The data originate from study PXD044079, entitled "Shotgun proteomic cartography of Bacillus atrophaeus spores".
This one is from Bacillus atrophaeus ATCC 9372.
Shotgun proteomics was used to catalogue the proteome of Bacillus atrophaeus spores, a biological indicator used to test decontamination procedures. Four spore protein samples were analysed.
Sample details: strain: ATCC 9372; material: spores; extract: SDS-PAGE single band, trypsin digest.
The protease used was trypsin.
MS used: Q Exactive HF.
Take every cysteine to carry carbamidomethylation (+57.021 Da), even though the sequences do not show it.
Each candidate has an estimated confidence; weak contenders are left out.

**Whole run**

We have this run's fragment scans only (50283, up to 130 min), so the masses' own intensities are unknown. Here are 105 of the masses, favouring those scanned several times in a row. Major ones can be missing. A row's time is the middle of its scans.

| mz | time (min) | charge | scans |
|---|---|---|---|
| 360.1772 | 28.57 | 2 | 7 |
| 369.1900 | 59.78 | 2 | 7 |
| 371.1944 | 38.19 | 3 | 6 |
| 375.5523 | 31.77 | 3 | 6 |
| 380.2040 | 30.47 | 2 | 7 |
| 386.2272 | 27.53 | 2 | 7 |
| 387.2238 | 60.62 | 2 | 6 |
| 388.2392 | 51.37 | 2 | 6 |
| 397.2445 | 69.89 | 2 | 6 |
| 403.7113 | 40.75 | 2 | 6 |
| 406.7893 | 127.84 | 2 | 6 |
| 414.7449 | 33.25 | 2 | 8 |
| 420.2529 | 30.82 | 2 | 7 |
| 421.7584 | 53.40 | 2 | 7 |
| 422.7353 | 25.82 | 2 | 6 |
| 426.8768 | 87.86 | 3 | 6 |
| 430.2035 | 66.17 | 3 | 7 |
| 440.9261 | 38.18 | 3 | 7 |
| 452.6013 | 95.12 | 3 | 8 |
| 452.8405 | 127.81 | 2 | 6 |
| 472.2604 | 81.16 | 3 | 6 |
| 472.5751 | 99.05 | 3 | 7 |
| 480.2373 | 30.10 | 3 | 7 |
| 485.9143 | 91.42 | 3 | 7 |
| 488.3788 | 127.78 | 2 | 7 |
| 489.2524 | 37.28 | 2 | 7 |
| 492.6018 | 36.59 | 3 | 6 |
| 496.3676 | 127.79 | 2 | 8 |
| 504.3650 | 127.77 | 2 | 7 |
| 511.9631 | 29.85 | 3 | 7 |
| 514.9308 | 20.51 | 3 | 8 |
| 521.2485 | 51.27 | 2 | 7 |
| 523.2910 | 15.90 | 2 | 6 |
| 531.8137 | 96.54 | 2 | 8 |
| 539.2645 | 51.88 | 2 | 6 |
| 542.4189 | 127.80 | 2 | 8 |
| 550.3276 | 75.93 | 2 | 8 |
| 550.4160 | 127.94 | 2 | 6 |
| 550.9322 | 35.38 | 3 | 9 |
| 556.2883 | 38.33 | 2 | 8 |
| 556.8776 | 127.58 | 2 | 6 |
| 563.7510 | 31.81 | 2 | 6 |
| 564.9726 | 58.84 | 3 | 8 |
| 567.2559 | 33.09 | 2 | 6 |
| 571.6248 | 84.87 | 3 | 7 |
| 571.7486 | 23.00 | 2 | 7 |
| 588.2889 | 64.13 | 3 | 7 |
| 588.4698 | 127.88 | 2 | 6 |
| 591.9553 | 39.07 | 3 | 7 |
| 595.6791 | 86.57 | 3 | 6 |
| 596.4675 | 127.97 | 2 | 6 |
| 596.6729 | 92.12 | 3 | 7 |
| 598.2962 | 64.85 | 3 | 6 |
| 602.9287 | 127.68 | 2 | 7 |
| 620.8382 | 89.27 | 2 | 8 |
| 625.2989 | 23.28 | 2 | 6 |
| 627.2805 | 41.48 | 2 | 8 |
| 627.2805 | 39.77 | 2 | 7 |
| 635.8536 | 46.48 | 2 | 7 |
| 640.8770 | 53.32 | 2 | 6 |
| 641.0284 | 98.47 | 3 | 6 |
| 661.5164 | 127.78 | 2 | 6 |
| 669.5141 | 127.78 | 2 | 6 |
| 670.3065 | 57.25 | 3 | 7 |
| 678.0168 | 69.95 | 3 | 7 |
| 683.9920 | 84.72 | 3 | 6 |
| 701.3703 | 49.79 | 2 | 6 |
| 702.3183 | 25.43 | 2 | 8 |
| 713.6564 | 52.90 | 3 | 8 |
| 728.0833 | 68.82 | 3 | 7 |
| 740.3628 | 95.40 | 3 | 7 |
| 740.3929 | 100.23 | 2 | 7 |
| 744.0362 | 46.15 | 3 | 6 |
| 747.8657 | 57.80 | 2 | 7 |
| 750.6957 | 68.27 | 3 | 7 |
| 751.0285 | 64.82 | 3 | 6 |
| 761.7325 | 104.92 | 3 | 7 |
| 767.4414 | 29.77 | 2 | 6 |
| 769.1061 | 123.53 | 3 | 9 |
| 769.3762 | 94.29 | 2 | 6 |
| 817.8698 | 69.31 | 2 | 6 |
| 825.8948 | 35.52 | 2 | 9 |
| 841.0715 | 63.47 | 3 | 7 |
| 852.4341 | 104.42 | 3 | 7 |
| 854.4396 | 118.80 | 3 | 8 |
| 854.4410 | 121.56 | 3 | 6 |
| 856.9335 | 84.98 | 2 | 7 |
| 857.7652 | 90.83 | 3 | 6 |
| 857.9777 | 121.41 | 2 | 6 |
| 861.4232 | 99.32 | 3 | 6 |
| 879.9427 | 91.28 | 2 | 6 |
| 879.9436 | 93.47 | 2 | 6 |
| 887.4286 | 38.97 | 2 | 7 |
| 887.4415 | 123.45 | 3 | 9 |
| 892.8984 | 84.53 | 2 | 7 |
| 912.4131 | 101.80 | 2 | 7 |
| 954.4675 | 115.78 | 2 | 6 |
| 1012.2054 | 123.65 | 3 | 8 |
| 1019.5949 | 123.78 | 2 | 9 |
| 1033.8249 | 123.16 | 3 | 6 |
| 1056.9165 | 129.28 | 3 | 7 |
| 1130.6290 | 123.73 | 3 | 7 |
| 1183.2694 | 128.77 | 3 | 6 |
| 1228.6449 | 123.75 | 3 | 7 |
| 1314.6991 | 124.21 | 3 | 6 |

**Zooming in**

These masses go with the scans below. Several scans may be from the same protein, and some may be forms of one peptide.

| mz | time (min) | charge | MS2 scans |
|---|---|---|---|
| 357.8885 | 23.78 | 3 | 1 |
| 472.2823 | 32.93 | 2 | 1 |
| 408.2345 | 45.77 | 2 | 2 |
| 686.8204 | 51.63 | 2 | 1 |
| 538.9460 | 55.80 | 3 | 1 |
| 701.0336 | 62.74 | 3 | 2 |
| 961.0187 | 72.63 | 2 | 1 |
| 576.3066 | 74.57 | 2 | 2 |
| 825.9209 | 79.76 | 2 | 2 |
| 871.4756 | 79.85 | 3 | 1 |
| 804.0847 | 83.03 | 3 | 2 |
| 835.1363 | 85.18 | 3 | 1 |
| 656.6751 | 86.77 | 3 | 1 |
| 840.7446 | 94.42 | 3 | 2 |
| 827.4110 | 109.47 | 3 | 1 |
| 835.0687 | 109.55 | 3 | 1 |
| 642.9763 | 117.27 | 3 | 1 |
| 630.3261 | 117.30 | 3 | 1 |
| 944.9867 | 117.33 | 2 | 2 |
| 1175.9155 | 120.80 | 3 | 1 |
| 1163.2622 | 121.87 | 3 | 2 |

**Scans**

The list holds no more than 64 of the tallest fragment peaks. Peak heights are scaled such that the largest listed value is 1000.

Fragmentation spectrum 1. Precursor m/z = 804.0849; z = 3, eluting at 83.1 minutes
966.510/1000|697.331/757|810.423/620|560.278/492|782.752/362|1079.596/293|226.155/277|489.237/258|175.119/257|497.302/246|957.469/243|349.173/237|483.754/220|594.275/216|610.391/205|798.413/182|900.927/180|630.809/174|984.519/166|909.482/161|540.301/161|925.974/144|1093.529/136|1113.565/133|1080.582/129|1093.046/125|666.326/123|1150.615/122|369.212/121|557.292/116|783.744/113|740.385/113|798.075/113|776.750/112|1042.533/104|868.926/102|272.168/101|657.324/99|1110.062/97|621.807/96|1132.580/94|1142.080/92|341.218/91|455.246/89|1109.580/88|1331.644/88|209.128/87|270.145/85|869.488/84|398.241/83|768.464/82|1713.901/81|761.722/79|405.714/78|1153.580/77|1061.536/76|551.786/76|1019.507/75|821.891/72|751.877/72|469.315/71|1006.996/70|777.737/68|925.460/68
Interpretation: KPTAVLSATDEM(+15.99)ALGVIHAAQDR (0.99)
Assigned peaks:
175.119 y1
209.128 b2-NH3
226.155 b2
270.145 internal PTA
341.218 internal ALGV
349.173 y6²⁺
369.212 internal PTAV
398.241 b4
405.714 y7²⁺
455.246 y8²⁺
469.315 a5
483.754 y9²⁺
489.237 y4
497.302 b5
540.301 y10²⁺
557.292 b11²⁺
560.278 y5
610.391 b6
621.807 b12-H2O²⁺
630.809 b12²⁺
657.324 b13-H2O²⁺
666.326 b13²⁺
697.331 y6
768.464 b8
782.752 prec-CH4SO³⁺
798.075 prec-H2O³⁺
798.413 prec-NH3³⁺
810.423 y7
821.891 y15²⁺
868.926 y17-CH4SO²⁺
900.927 y17²⁺
909.482 y8
925.974 b18²⁺
957.469 y18²⁺
966.510 y9
984.519 b10
1006.996 y19²⁺
1042.533 y20²⁺
1079.596 y10
1093.046 y21²⁺
1109.580 b22-H2O²⁺
1110.062 b22-NH3²⁺
1113.565 b11
1132.580 y22-H2O²⁺
1150.615 y11
1331.644 b13
1713.901 b17

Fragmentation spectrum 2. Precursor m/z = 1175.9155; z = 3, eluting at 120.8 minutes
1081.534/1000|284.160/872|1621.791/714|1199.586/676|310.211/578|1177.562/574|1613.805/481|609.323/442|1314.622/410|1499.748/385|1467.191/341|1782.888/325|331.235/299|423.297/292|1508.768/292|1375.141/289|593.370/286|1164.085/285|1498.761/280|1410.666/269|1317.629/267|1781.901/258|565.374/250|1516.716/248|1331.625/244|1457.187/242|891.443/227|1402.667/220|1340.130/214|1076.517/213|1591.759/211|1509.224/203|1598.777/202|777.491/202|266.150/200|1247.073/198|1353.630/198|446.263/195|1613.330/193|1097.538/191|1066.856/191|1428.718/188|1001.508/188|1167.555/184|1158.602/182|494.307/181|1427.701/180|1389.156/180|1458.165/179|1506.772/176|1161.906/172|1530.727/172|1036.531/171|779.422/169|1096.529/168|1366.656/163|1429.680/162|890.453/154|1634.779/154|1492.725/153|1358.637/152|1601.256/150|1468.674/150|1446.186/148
Interpretation: SPVPIVLAASVEEQGQTPSVAIDYEQAVYDAIK + a calcium ion in place of two protons (+37.947 Da) (site open) (0.40)
Assigned peaks:
266.150 b3-H2O
284.160 b3
310.211 internal VPI
331.235 y3
423.297 internal PIVL
446.263 y4
565.374 a6
593.370 b6
609.323 y5
777.491 b8
779.422 y7
890.453 y8-NH3
891.443 y16²⁺
1036.531 y9
1081.534 y30³⁺
1199.586 y10
1314.622 y11
1375.141 y25²⁺
1410.666 y26²⁺
1427.701 y12
1458.165 y27-H2O²⁺
1467.191 y27²⁺
1498.761 y13
1516.716 y28²⁺
1621.791 y30²⁺
1781.901 y16

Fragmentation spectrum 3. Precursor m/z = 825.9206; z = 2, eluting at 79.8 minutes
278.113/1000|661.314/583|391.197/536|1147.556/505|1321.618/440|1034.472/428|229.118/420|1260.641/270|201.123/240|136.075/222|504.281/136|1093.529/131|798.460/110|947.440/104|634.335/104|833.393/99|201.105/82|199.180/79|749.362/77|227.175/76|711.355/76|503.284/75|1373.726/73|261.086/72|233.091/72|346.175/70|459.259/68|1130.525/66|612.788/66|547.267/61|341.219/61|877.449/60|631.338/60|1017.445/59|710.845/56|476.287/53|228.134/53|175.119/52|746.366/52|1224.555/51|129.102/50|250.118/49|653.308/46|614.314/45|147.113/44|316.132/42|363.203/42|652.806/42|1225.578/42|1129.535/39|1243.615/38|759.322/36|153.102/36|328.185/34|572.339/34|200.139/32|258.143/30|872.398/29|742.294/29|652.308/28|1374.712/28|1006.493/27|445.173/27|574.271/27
Interpretation: YNIILSNSDQNLEK (0.99)
Assigned peaks:
129.102 y1-H2O
136.075 imm Y
147.113 y1
199.180 internal II-CO
200.139 internal NI-CO
201.123 internal LS
227.175 internal II
228.134 internal NI
250.118 a2
258.143 y2-H2O
261.086 b2-NH3
278.113 b2
341.219 internal NII
363.203 a3
391.197 b3
476.287 a4
503.284 y4
504.281 b4
614.314 y5-NH3
631.338 y5
746.366 y6
833.393 y7
947.440 y8
1017.445 y9-NH3
1034.472 y9
1130.525 y10-NH3
1147.556 y10
1243.615 y11-NH3
1260.641 y11
1373.726 y12

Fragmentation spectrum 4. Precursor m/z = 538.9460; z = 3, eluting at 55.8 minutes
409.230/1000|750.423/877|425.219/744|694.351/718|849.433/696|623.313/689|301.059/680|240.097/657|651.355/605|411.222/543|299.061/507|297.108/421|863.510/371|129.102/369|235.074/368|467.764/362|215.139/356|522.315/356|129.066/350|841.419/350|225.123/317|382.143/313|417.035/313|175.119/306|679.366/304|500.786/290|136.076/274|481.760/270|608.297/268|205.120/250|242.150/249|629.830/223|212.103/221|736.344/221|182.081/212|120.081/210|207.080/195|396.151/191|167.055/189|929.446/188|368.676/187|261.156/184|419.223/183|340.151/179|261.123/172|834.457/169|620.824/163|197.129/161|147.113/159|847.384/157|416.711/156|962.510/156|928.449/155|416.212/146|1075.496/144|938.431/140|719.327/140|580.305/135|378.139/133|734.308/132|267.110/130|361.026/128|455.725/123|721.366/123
Interpretation: EQVEEHIVELPHR (0.99)
Assigned peaks:
175.119 y1
205.120 y3²⁺
240.097 b2-H2O
340.151 b3-NH3
378.139 internal EEH-H2O
396.151 internal EEH
409.230 y3
500.786 y8²⁺
522.315 y4
620.824 y10-H2O²⁺
629.830 y10²⁺
651.355 y5
679.366 y11²⁺
734.308 b6-H2O
750.423 y6
847.384 b7-H2O
863.510 y7
1075.496 b9-H2O

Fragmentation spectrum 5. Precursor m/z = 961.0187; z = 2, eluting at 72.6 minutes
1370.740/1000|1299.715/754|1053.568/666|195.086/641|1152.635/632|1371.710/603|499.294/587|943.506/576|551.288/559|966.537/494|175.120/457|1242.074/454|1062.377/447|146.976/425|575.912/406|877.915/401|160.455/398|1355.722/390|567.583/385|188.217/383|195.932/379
Interpretation: GHKDIAFVSGPLAEPINR (0.90)
Assigned peaks:
175.120 y1
195.086 b2
499.294 y4
551.288 b5
966.537 y9
1053.568 y10
1152.635 y11
1299.715 y12
1370.740 y13

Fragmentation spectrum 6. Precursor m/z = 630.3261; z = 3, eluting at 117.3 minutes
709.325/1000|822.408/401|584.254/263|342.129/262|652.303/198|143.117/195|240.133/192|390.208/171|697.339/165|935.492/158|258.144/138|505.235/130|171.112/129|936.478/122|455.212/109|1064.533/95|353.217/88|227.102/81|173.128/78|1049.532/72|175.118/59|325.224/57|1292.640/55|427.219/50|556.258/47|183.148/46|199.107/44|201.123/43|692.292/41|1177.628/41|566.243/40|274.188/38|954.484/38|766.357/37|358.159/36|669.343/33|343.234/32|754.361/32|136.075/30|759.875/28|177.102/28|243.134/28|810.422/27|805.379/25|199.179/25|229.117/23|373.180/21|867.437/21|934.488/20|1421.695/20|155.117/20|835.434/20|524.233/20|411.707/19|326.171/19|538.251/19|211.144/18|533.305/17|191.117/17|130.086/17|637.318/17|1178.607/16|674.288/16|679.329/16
Interpretation: GLSIPEDLEIIGFDNTR (0.99)
Assigned peaks:
143.117 a2
171.112 b2
173.128 internal LS-CO
175.118 y1
183.148 internal IP-CO
199.107 internal PE-CO
201.123 internal LS
211.144 internal IP
227.102 internal PE
229.117 internal DL
240.133 b3-H2O
243.134 internal LE
258.144 b3
342.129 internal PED
353.217 b4-H2O
358.159 internal EDL
373.180 y3-NH3
390.208 y3
411.707 y7²⁺
427.219 internal SIPE
455.212 internal IPED
505.235 y4
584.254 internal PEDLE
652.303 y5
692.292 y6-NH3
697.339 internal PEDLEI
709.325 y6
759.875 y13²⁺
805.379 y7-NH3
822.408 y7
935.492 y8
954.484 b9
1064.533 y9
1177.628 y10
1292.640 y11
1421.695 y12

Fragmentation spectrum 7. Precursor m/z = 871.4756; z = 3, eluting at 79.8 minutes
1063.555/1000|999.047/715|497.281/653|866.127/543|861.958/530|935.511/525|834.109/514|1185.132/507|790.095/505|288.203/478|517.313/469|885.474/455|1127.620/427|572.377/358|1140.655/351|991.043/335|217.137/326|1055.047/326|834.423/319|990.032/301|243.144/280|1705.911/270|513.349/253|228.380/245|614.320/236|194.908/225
Interpretation: LMNKEQVEEHIVELPHRIELR (0.90)
Assigned peaks:
217.137 a2
243.144 internal NK
288.203 y2
517.313 y8²⁺
790.095 y19³⁺
885.474 y14²⁺
990.032 y16-H2O²⁺
999.047 y16²⁺
1055.047 y17-NH3²⁺
1063.555 y17²⁺
1127.620 y18²⁺

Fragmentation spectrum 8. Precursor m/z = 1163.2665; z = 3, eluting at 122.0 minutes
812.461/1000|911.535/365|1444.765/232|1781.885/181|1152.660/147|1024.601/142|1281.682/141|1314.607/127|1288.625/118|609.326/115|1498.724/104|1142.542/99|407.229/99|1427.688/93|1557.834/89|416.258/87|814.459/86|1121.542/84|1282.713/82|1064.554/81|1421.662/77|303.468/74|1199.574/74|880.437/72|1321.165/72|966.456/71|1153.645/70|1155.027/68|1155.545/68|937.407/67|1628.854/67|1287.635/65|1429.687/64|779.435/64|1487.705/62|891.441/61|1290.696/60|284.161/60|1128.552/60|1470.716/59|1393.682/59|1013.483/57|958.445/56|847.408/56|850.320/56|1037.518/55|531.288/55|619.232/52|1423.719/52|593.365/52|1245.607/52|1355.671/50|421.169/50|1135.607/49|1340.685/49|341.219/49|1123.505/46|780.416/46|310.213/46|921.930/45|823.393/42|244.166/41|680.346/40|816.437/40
Interpretation: SPVPIVLAASVEEQGQTPSVAIDYEQAVYDAIK (0.90)
Assigned peaks:
284.161 b3
593.365 b6
609.326 y5
779.435 y7
891.441 y16²⁺
1199.574 y10
1314.607 y11
1427.688 y12
1498.724 y13
1781.885 y16
Another precursor seems to contribute: SQSSNDTFPTAM(+15.99)HVAGVLAIYEQLVPALDQLR (3+), giving y3 416.258, y4 531.288, y7 812.461, y9 1024.601, y10 1152.660, y12 1444.765

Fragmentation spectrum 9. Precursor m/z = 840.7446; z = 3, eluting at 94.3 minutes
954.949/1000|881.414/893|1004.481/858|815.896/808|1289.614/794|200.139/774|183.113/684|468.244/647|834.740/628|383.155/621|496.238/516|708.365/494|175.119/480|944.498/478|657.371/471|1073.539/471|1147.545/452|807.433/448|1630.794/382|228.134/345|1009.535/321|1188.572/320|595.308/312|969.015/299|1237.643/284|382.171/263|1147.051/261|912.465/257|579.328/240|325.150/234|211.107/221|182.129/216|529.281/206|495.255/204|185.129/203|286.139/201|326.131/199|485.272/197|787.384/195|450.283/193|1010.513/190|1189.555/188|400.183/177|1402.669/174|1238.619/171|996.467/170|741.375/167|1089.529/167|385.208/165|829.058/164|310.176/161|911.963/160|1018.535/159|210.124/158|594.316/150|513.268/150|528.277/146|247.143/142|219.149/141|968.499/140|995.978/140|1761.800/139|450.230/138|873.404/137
Interpretation: QVDGIVFMGGNITDEHVEEFKR (0.99)
Assigned peaks:
175.119 y1
200.139 a2
210.124 b2-H2O
211.107 b2-NH3
219.149 internal VF-CO
228.134 b2
247.143 internal VF
286.139 internal DGI
325.150 b3-H2O
326.131 b3-NH3
382.171 b4-H2O
383.155 b4-NH3
385.208 internal VDGI
400.183 b4
450.283 y3
485.272 a5
495.255 b5-H2O
496.238 b5-NH3
513.268 b5
579.328 y4
594.316 b6-H2O
595.308 b6-NH3
708.365 y5
787.384 y13²⁺
807.433 y6
815.896 y14²⁺
834.740 prec-H2O³⁺
873.404 b8-NH3
881.414 y15²⁺
944.498 y7
954.949 y16²⁺
995.978 y17-NH3²⁺
1004.481 b10
1073.539 y8
1089.529 y19²⁺
1147.051 y20²⁺
1147.545 y20²⁺ M+1
1188.572 y9
1289.614 y10
1630.794 y14
1761.800 y15

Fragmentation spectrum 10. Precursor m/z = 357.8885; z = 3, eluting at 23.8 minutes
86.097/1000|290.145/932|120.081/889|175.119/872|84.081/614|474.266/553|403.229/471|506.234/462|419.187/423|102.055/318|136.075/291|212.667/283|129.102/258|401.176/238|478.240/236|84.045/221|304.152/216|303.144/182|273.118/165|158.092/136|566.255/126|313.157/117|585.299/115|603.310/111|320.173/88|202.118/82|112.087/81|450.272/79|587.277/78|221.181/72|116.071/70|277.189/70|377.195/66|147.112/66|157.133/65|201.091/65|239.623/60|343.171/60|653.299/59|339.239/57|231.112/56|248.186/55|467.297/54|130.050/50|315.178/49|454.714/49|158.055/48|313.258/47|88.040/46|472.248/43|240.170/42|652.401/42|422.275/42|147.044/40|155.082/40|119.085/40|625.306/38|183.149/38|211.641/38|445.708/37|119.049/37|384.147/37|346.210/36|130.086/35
Interpretation: KKVLEAIDR (0.99)
Assigned peaks:
84.045 imm E-H2O
84.081 imm K-NH3
86.097 imm L/I
88.040 imm D
102.055 imm E
112.087 imm R-NH3
129.102 b2²⁺
158.092 y1-NH3
175.119 y1
202.118 y3²⁺
240.170 b2-NH3
273.118 y2-NH3
290.145 y2
339.239 b3-NH3
403.229 y3
474.266 y4
585.299 y5-H2O
603.310 y5
652.401 b6-NH3
Another precursor seems to contribute: YRGEFEDR (3+), giving b2 320.173, b3 377.195, y3 419.187, b4 506.234, y4 566.255, b5 653.299

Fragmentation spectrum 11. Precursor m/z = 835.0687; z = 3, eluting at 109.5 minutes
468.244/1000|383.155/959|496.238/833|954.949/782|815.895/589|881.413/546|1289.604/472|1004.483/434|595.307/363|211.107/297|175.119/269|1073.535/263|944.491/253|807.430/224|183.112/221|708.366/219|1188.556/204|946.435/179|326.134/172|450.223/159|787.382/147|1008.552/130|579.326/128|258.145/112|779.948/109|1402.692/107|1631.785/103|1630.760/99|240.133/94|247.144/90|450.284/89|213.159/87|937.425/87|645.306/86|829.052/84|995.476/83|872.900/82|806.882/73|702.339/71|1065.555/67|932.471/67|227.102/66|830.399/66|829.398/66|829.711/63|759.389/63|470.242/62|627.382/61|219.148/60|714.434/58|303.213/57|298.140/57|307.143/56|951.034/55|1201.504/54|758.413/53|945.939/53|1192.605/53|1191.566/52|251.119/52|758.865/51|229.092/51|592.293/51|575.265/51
Relative to scan 9, the neutral mass is about 17.03 Da lighter. Shared peaks include scan 9's y7, y8, y9, y10, y13²⁺, y14²⁺, y15²⁺ and y16²⁺. Moved by the same mass: that scan's b2 to 211.107, b4 to 383.155, b5 to 496.238.
Interpretation: (-17.03)-QVDGIVFMGGNITDEHVEEFKR (0.99)
Assigned peaks:
175.119 y1
183.112 a2
211.107 b2
213.159 internal IV
219.148 internal VF-CO
229.092 internal GGN
247.144 internal VF
298.140 a3
303.213 y2
326.134 b3
383.155 b4
450.284 y3
468.244 a5
496.238 b5
579.326 y4
595.307 b6
645.306 y10²⁺
708.366 y5
758.865 y12²⁺
787.382 y13²⁺
806.882 y14-H2O²⁺
807.430 y6
815.895 y14²⁺
829.398 prec-NH3³⁺
872.900 y15-NH3²⁺
881.413 y15²⁺
944.491 y7
945.939 y16-H2O²⁺
946.435 y16-NH3²⁺
954.949 y16²⁺
995.476 y17-H2O²⁺
1004.483 y17²⁺
1073.535 y8
1188.556 y9
1289.604 y10
1402.692 y11

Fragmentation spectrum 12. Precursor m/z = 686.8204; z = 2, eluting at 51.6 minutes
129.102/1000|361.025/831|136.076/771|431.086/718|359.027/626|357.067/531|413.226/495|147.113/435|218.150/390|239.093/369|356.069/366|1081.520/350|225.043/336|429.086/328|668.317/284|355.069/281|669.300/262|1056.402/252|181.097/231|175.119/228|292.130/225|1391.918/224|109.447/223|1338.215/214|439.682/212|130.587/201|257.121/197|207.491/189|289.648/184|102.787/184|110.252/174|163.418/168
Interpretation: none found

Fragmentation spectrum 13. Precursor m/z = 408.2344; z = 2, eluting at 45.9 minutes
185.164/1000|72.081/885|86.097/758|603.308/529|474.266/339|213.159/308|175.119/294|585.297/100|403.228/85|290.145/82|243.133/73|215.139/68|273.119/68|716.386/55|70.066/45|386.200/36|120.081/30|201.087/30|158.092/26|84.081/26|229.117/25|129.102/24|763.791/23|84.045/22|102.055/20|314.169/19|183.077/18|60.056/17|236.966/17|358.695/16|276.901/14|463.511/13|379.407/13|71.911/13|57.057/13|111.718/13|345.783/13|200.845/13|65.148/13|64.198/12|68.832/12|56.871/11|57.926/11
Against scan 10, the neutral mass is about 256.19 Da lighter. Shared peaks include that scan's y1, y2, y3, y4 and y5.
Interpretation: VLEAIDR (0.99)
Assigned peaks:
72.081 imm V
84.045 imm E-H2O
86.097 imm L/I
102.055 imm E
158.092 y1-NH3
175.119 y1
183.077 internal EA-H2O
185.164 a2
201.087 internal EA
213.159 b2
215.139 internal LE-CO
229.117 internal ID
243.133 internal LE
273.119 y2-NH3
290.145 y2
314.169 internal LEA
386.200 y3-NH3
403.228 y3
474.266 y4
585.297 y5-H2O
603.308 y5
716.386 y6

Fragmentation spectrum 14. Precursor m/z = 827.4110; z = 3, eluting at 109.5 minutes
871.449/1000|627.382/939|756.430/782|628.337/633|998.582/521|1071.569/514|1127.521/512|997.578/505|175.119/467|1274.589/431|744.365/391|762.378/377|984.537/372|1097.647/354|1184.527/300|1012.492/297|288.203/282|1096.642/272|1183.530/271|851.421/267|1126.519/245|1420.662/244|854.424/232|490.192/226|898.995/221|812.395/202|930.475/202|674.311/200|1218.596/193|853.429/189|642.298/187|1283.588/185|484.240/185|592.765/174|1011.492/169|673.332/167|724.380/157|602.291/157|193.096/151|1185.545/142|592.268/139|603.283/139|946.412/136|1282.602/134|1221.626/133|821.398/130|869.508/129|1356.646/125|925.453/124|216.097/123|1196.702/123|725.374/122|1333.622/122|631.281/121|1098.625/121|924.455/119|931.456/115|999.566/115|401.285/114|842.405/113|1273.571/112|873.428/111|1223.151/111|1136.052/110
Interpretation: unassigned
Some peaks fit a peptide that may have been co-isolated: GYGEFKSDVAEVVVGALKPIQDR (3+), giving y1 175.119, y5 628.337, y9 997.578, y10 1096.642, b11 1183.530, b12 1282.602

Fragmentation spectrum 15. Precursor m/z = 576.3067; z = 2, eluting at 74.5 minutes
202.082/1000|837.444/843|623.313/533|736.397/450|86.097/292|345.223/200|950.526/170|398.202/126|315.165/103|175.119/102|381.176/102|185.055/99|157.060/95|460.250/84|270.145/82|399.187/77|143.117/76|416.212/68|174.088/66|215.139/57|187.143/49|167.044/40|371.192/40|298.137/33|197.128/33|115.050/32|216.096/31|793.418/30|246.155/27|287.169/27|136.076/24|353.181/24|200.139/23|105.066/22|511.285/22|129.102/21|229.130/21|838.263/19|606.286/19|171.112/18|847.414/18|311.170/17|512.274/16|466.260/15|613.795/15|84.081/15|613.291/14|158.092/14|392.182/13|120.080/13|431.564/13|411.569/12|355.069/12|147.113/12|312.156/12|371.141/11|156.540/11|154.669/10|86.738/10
Interpretation: SNITIYDVAR (0.99)
Assigned peaks:
86.097 imm L/I
136.076 imm Y
143.117 internal VA-CO
158.092 y1-NH3
171.112 internal VA
174.088 a2
175.119 y1
185.055 b2-NH3
187.143 internal IT-CO
197.128 internal IT-H2O
202.082 b2
215.139 internal IT
229.130 y2-NH3
246.155 y2
287.169 a3
298.137 b3-NH3
312.156 y5²⁺
315.165 b3
345.223 y3
392.182 internal IYD
398.202 b4-H2O
399.187 b4-NH3
416.212 b4
460.250 y4
511.285 b5-H2O
512.274 b5-NH3
606.286 y5-NH3
623.313 y5
736.397 y6
837.444 y7
950.526 y8

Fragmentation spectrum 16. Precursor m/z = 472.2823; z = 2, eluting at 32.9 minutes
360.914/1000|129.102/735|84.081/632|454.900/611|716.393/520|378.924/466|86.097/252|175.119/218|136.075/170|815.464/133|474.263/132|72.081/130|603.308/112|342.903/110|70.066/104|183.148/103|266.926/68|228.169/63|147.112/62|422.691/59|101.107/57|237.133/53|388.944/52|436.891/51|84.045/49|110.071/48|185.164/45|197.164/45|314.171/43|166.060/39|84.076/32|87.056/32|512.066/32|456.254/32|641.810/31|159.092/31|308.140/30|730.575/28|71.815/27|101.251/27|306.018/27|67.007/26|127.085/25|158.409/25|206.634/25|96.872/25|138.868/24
Compared with scan 10, this peptide measures about 128.09 Da lighter. The peaks in common include scan 10's y1, y4 and y5.
Interpretation: KVLEAIDR (0.99)
Assigned peaks:
72.081 imm V
84.045 imm E-H2O
84.081 imm K-NH3
86.097 imm L/I
101.107 a1
175.119 y1
228.169 b2
314.171 internal LEA
456.254 y4-H2O
474.263 y4
603.308 y5
716.393 y6
815.464 y7

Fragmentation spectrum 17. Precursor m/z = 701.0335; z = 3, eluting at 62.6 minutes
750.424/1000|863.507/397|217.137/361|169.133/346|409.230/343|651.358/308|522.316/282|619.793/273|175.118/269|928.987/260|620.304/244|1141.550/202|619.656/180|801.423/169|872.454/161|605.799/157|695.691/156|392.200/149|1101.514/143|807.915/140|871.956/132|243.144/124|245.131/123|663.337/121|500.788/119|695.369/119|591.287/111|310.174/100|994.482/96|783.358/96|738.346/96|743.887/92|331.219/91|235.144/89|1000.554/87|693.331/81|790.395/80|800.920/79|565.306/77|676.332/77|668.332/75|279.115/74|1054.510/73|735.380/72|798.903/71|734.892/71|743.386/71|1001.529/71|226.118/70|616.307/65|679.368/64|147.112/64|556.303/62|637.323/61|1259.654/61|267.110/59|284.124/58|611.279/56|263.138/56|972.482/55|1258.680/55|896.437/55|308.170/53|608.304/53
Against scan 4, the neutral mass is about 486.26 Da heavier. Shared peaks include scan 4's y1, y3, y4, y5, y6, y7, y8²⁺ and y11²⁺.
Interpretation: LMNKEQVEEHIVELPHR (0.99)
Assigned peaks:
175.118 y1
217.137 a2
243.144 internal NK
245.131 b2
267.110 internal EH
392.200 y3-NH3
409.230 y3
500.788 y8²⁺
522.316 y4
556.303 y9-H2O²⁺
565.306 y9²⁺
611.279 b10-NH3²⁺
616.307 b5
619.656 y15³⁺
619.793 b10²⁺
651.358 y5
663.337 y16³⁺
676.332 b11²⁺
679.368 y11²⁺
695.369 prec-NH3³⁺
734.892 y12-NH3²⁺
743.386 y12²⁺
743.887 y12²⁺ M+1
750.424 y6
790.395 b13²⁺
798.903 y13-H2O²⁺
807.915 y13²⁺
863.507 y7
871.956 y14²⁺
872.454 y14²⁺ M+1
928.987 y15²⁺
972.482 b8
1000.554 y8
1101.514 b9

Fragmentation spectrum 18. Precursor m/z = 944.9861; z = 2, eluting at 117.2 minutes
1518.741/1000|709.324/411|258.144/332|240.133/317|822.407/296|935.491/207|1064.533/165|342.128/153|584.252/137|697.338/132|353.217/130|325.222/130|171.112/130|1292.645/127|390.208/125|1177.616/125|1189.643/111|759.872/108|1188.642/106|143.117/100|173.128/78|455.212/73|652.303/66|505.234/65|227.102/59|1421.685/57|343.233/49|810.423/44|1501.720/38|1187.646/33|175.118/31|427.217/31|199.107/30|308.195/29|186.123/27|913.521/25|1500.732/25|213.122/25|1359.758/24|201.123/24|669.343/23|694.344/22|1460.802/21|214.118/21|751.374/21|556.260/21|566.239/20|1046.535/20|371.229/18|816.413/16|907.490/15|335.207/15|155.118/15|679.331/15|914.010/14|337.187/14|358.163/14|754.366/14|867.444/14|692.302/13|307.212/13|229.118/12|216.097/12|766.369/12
Same neutral mass as scan 6, at another charge and at about the same time. Recurring here: that scan's y6, y7, y8, y9, y10, y11, y12 and y13²⁺.
Interpretation: GLSIPEDLEIIGFDNTR (0.99)
Assigned peaks:
143.117 a2
171.112 b2
173.128 internal LS-CO
175.118 y1
199.107 internal PE-CO
201.123 internal LS
216.097 internal NT
227.102 internal PE
229.118 internal DL
240.133 b3-H2O
258.144 b3
342.128 internal PED
343.233 a4
353.217 b4-H2O
358.163 internal EDL
371.229 b4
390.208 y3
427.217 internal SIPE
455.212 internal IPED
505.234 y4
584.252 internal PEDLE
652.303 y5
692.302 y6-NH3
694.344 b7-H2O
697.338 internal PEDLEI
709.324 y6
759.872 y13²⁺
816.413 y14²⁺
822.407 y7
935.491 y8
1064.533 y9
1177.616 y10
1292.645 y11
1421.685 y12
1500.732 y13-H2O
1501.720 y13-NH3
1518.741 y13

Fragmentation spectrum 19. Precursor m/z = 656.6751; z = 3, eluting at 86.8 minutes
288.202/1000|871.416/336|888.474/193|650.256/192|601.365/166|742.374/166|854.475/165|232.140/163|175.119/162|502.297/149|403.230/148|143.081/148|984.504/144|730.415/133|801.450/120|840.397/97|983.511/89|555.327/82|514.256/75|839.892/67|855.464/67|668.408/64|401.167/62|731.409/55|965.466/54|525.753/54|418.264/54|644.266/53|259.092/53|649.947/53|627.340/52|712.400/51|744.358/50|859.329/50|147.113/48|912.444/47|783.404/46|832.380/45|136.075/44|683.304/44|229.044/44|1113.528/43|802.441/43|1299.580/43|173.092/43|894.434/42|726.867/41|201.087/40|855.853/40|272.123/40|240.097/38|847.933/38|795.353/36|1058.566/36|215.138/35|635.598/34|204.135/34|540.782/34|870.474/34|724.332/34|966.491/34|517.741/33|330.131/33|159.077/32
Interpretation: unassigned

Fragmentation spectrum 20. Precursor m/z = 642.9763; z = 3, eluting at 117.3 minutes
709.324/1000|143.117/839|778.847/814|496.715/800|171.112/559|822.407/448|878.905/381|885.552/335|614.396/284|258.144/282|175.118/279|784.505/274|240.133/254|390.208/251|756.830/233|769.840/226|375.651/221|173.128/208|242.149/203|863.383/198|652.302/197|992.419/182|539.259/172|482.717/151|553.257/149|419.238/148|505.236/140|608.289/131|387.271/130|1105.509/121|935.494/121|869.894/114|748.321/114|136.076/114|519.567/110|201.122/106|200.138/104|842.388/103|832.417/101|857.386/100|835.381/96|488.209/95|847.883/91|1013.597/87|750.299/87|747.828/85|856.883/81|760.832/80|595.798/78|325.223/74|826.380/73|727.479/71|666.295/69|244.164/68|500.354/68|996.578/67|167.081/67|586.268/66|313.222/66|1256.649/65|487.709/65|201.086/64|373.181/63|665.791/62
Relative to scan 18, the neutral mass is about 37.95 Da heavier. Recurring here: that scan's b3, y1, y3, y4, y5, y6, y7 and y8. Shifted by that mass, divided by the ion's charge: that scan's y13²⁺ to 778.847, y14²⁺ to 835.381.
Interpretation: GLSIPEDLEIIGFDNTR plus a calcium ion in place of two protons (+37.947 Da), site not determined (0.90)
Assigned peaks:
143.117 a2
171.112 b2
173.128 internal LS-CO
175.118 y1
201.122 internal LS
240.133 b3-H2O
258.144 b3
373.181 y3-NH3
390.208 y3
488.209 y4-NH3
505.236 y4
586.268 y15³⁺
652.302 y5
709.324 y6
750.299 b7
769.840 y13-H2O²⁺
778.847 y13²⁺
822.407 y7
826.380 y14-H2O²⁺
835.381 y14²⁺
863.383 b8
869.894 y15-H2O²⁺
878.905 y15²⁺
935.494 y8
992.419 b9
1105.509 b10

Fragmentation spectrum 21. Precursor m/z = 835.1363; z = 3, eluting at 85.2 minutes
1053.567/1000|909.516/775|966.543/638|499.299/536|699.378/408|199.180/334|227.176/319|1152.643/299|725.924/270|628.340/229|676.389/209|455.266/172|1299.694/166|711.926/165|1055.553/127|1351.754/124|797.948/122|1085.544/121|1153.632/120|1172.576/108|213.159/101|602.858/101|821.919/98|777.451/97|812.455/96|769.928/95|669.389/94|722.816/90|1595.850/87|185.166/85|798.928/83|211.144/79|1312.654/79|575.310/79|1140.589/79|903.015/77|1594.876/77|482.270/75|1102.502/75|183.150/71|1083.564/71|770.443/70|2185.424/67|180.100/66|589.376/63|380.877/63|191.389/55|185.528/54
Compared with scan 5, this peptide measures about 582.36 Da heavier. Shared peaks include that scan's y4, y9, y10, y11 and y12. Shifted by that mass: scan 5's b2 to 777.451 (b7 here).
Interpretation: LLIDKGHKDIAFVSGPLAEPINR (0.99)
Assigned peaks:
183.150 internal PL-CO
199.180 a2
211.144 internal PL
227.176 b2
455.266 y8²⁺
482.270 y4-NH3
499.299 y4
602.858 b11²⁺
628.340 y5
676.389 b12²⁺
699.378 y6
725.924 b13²⁺
777.451 b7
797.948 b15²⁺
812.455 y7
903.015 b17²⁺
909.516 y8
966.543 y9
1053.567 y10
1152.643 y11
1299.694 y12
1351.754 b12
1594.876 b15

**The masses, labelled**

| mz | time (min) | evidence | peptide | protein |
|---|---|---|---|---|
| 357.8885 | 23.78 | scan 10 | KKVLEAIDR | Catabolite control protein A (A0ABM5M003) |
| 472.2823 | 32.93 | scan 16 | KVLEAIDR | Catabolite control protein A (A0ABM5M003) |
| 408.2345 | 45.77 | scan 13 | VLEAIDR | Catabolite control protein A (A0ABM5M003) |
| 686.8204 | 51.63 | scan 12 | unlabelled | - |
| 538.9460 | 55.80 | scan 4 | EQVEEHIVELPHR | Catabolite control protein A (A0ABM5M003) |
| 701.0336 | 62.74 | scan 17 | LMNKEQVEEHIVELPHR | Catabolite control protein A (A0ABM5M003) |
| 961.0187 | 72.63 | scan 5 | GHKDIAFVSGPLAEPINR | Catabolite control protein A (A0ABM5M003) |
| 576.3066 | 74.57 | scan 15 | SNITIYDVAR | Catabolite control protein A (A0ABM5M003) |
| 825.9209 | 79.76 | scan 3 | YNIILSNSDQNLEK | Catabolite control protein A (A0ABM5M003) |
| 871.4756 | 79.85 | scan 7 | LMNKEQVEEHIVELPHRIELR | Catabolite control protein A (A0ABM5M003) |
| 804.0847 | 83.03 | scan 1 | KPTAVLSATDEM(+15.99)ALGVIHAAQDR | Catabolite control protein A (A0ABM5M003) |
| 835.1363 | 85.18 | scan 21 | LLIDKGHKDIAFVSGPLAEPINR | Catabolite control protein A (A0ABM5M003) |
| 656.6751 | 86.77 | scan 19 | unlabelled | - |
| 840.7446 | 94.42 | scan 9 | QVDGIVFMGGNITDEHVEEFKR | Catabolite control protein A (A0ABM5M003) |
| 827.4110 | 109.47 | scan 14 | unlabelled | - |
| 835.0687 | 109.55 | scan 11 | (-17.03)-QVDGIVFMGGNITDEHVEEFKR | Catabolite control protein A (A0ABM5M003) |
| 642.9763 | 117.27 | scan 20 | GLSIPEDLEIIGFDNTR, carrying a calcium ion in place of two protons (+37.947 Da) at an undetermined site | Catabolite control protein A (A0ABM5M003) |
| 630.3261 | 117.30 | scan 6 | GLSIPEDLEIIGFDNTR | Catabolite control protein A (A0ABM5M003) |
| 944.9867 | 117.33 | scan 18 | GLSIPEDLEIIGFDNTR | Catabolite control protein A (A0ABM5M003) |
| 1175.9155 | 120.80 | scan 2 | SPVPIVLAASVEEQGQTPSVAIDYEQAVYDAIK plus a calcium ion in place of two protons (+37.947 Da), site not determined (only a guess) | Catabolite control protein A (A0ABM5M003), if the peptide is right |
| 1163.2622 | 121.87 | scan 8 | SPVPIVLAASVEEQGQTPSVAIDYEQAVYDAIK | Catabolite control protein A (A0ABM5M003) |

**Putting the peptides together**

- Scans 1, 3, 4, 5, 6, 7, 8, 9, 10, 11, 13, 15, 16, 17, 18, 20 and 21: 14 peptides of Catabolite control protein A (BATR1942_12680, A0ABM5M003). These scans cover residues 2-11, 36-44, 92-105, 117-194, 240-279 and 309-329 of its 334 residues. Scan 2 may belong here too.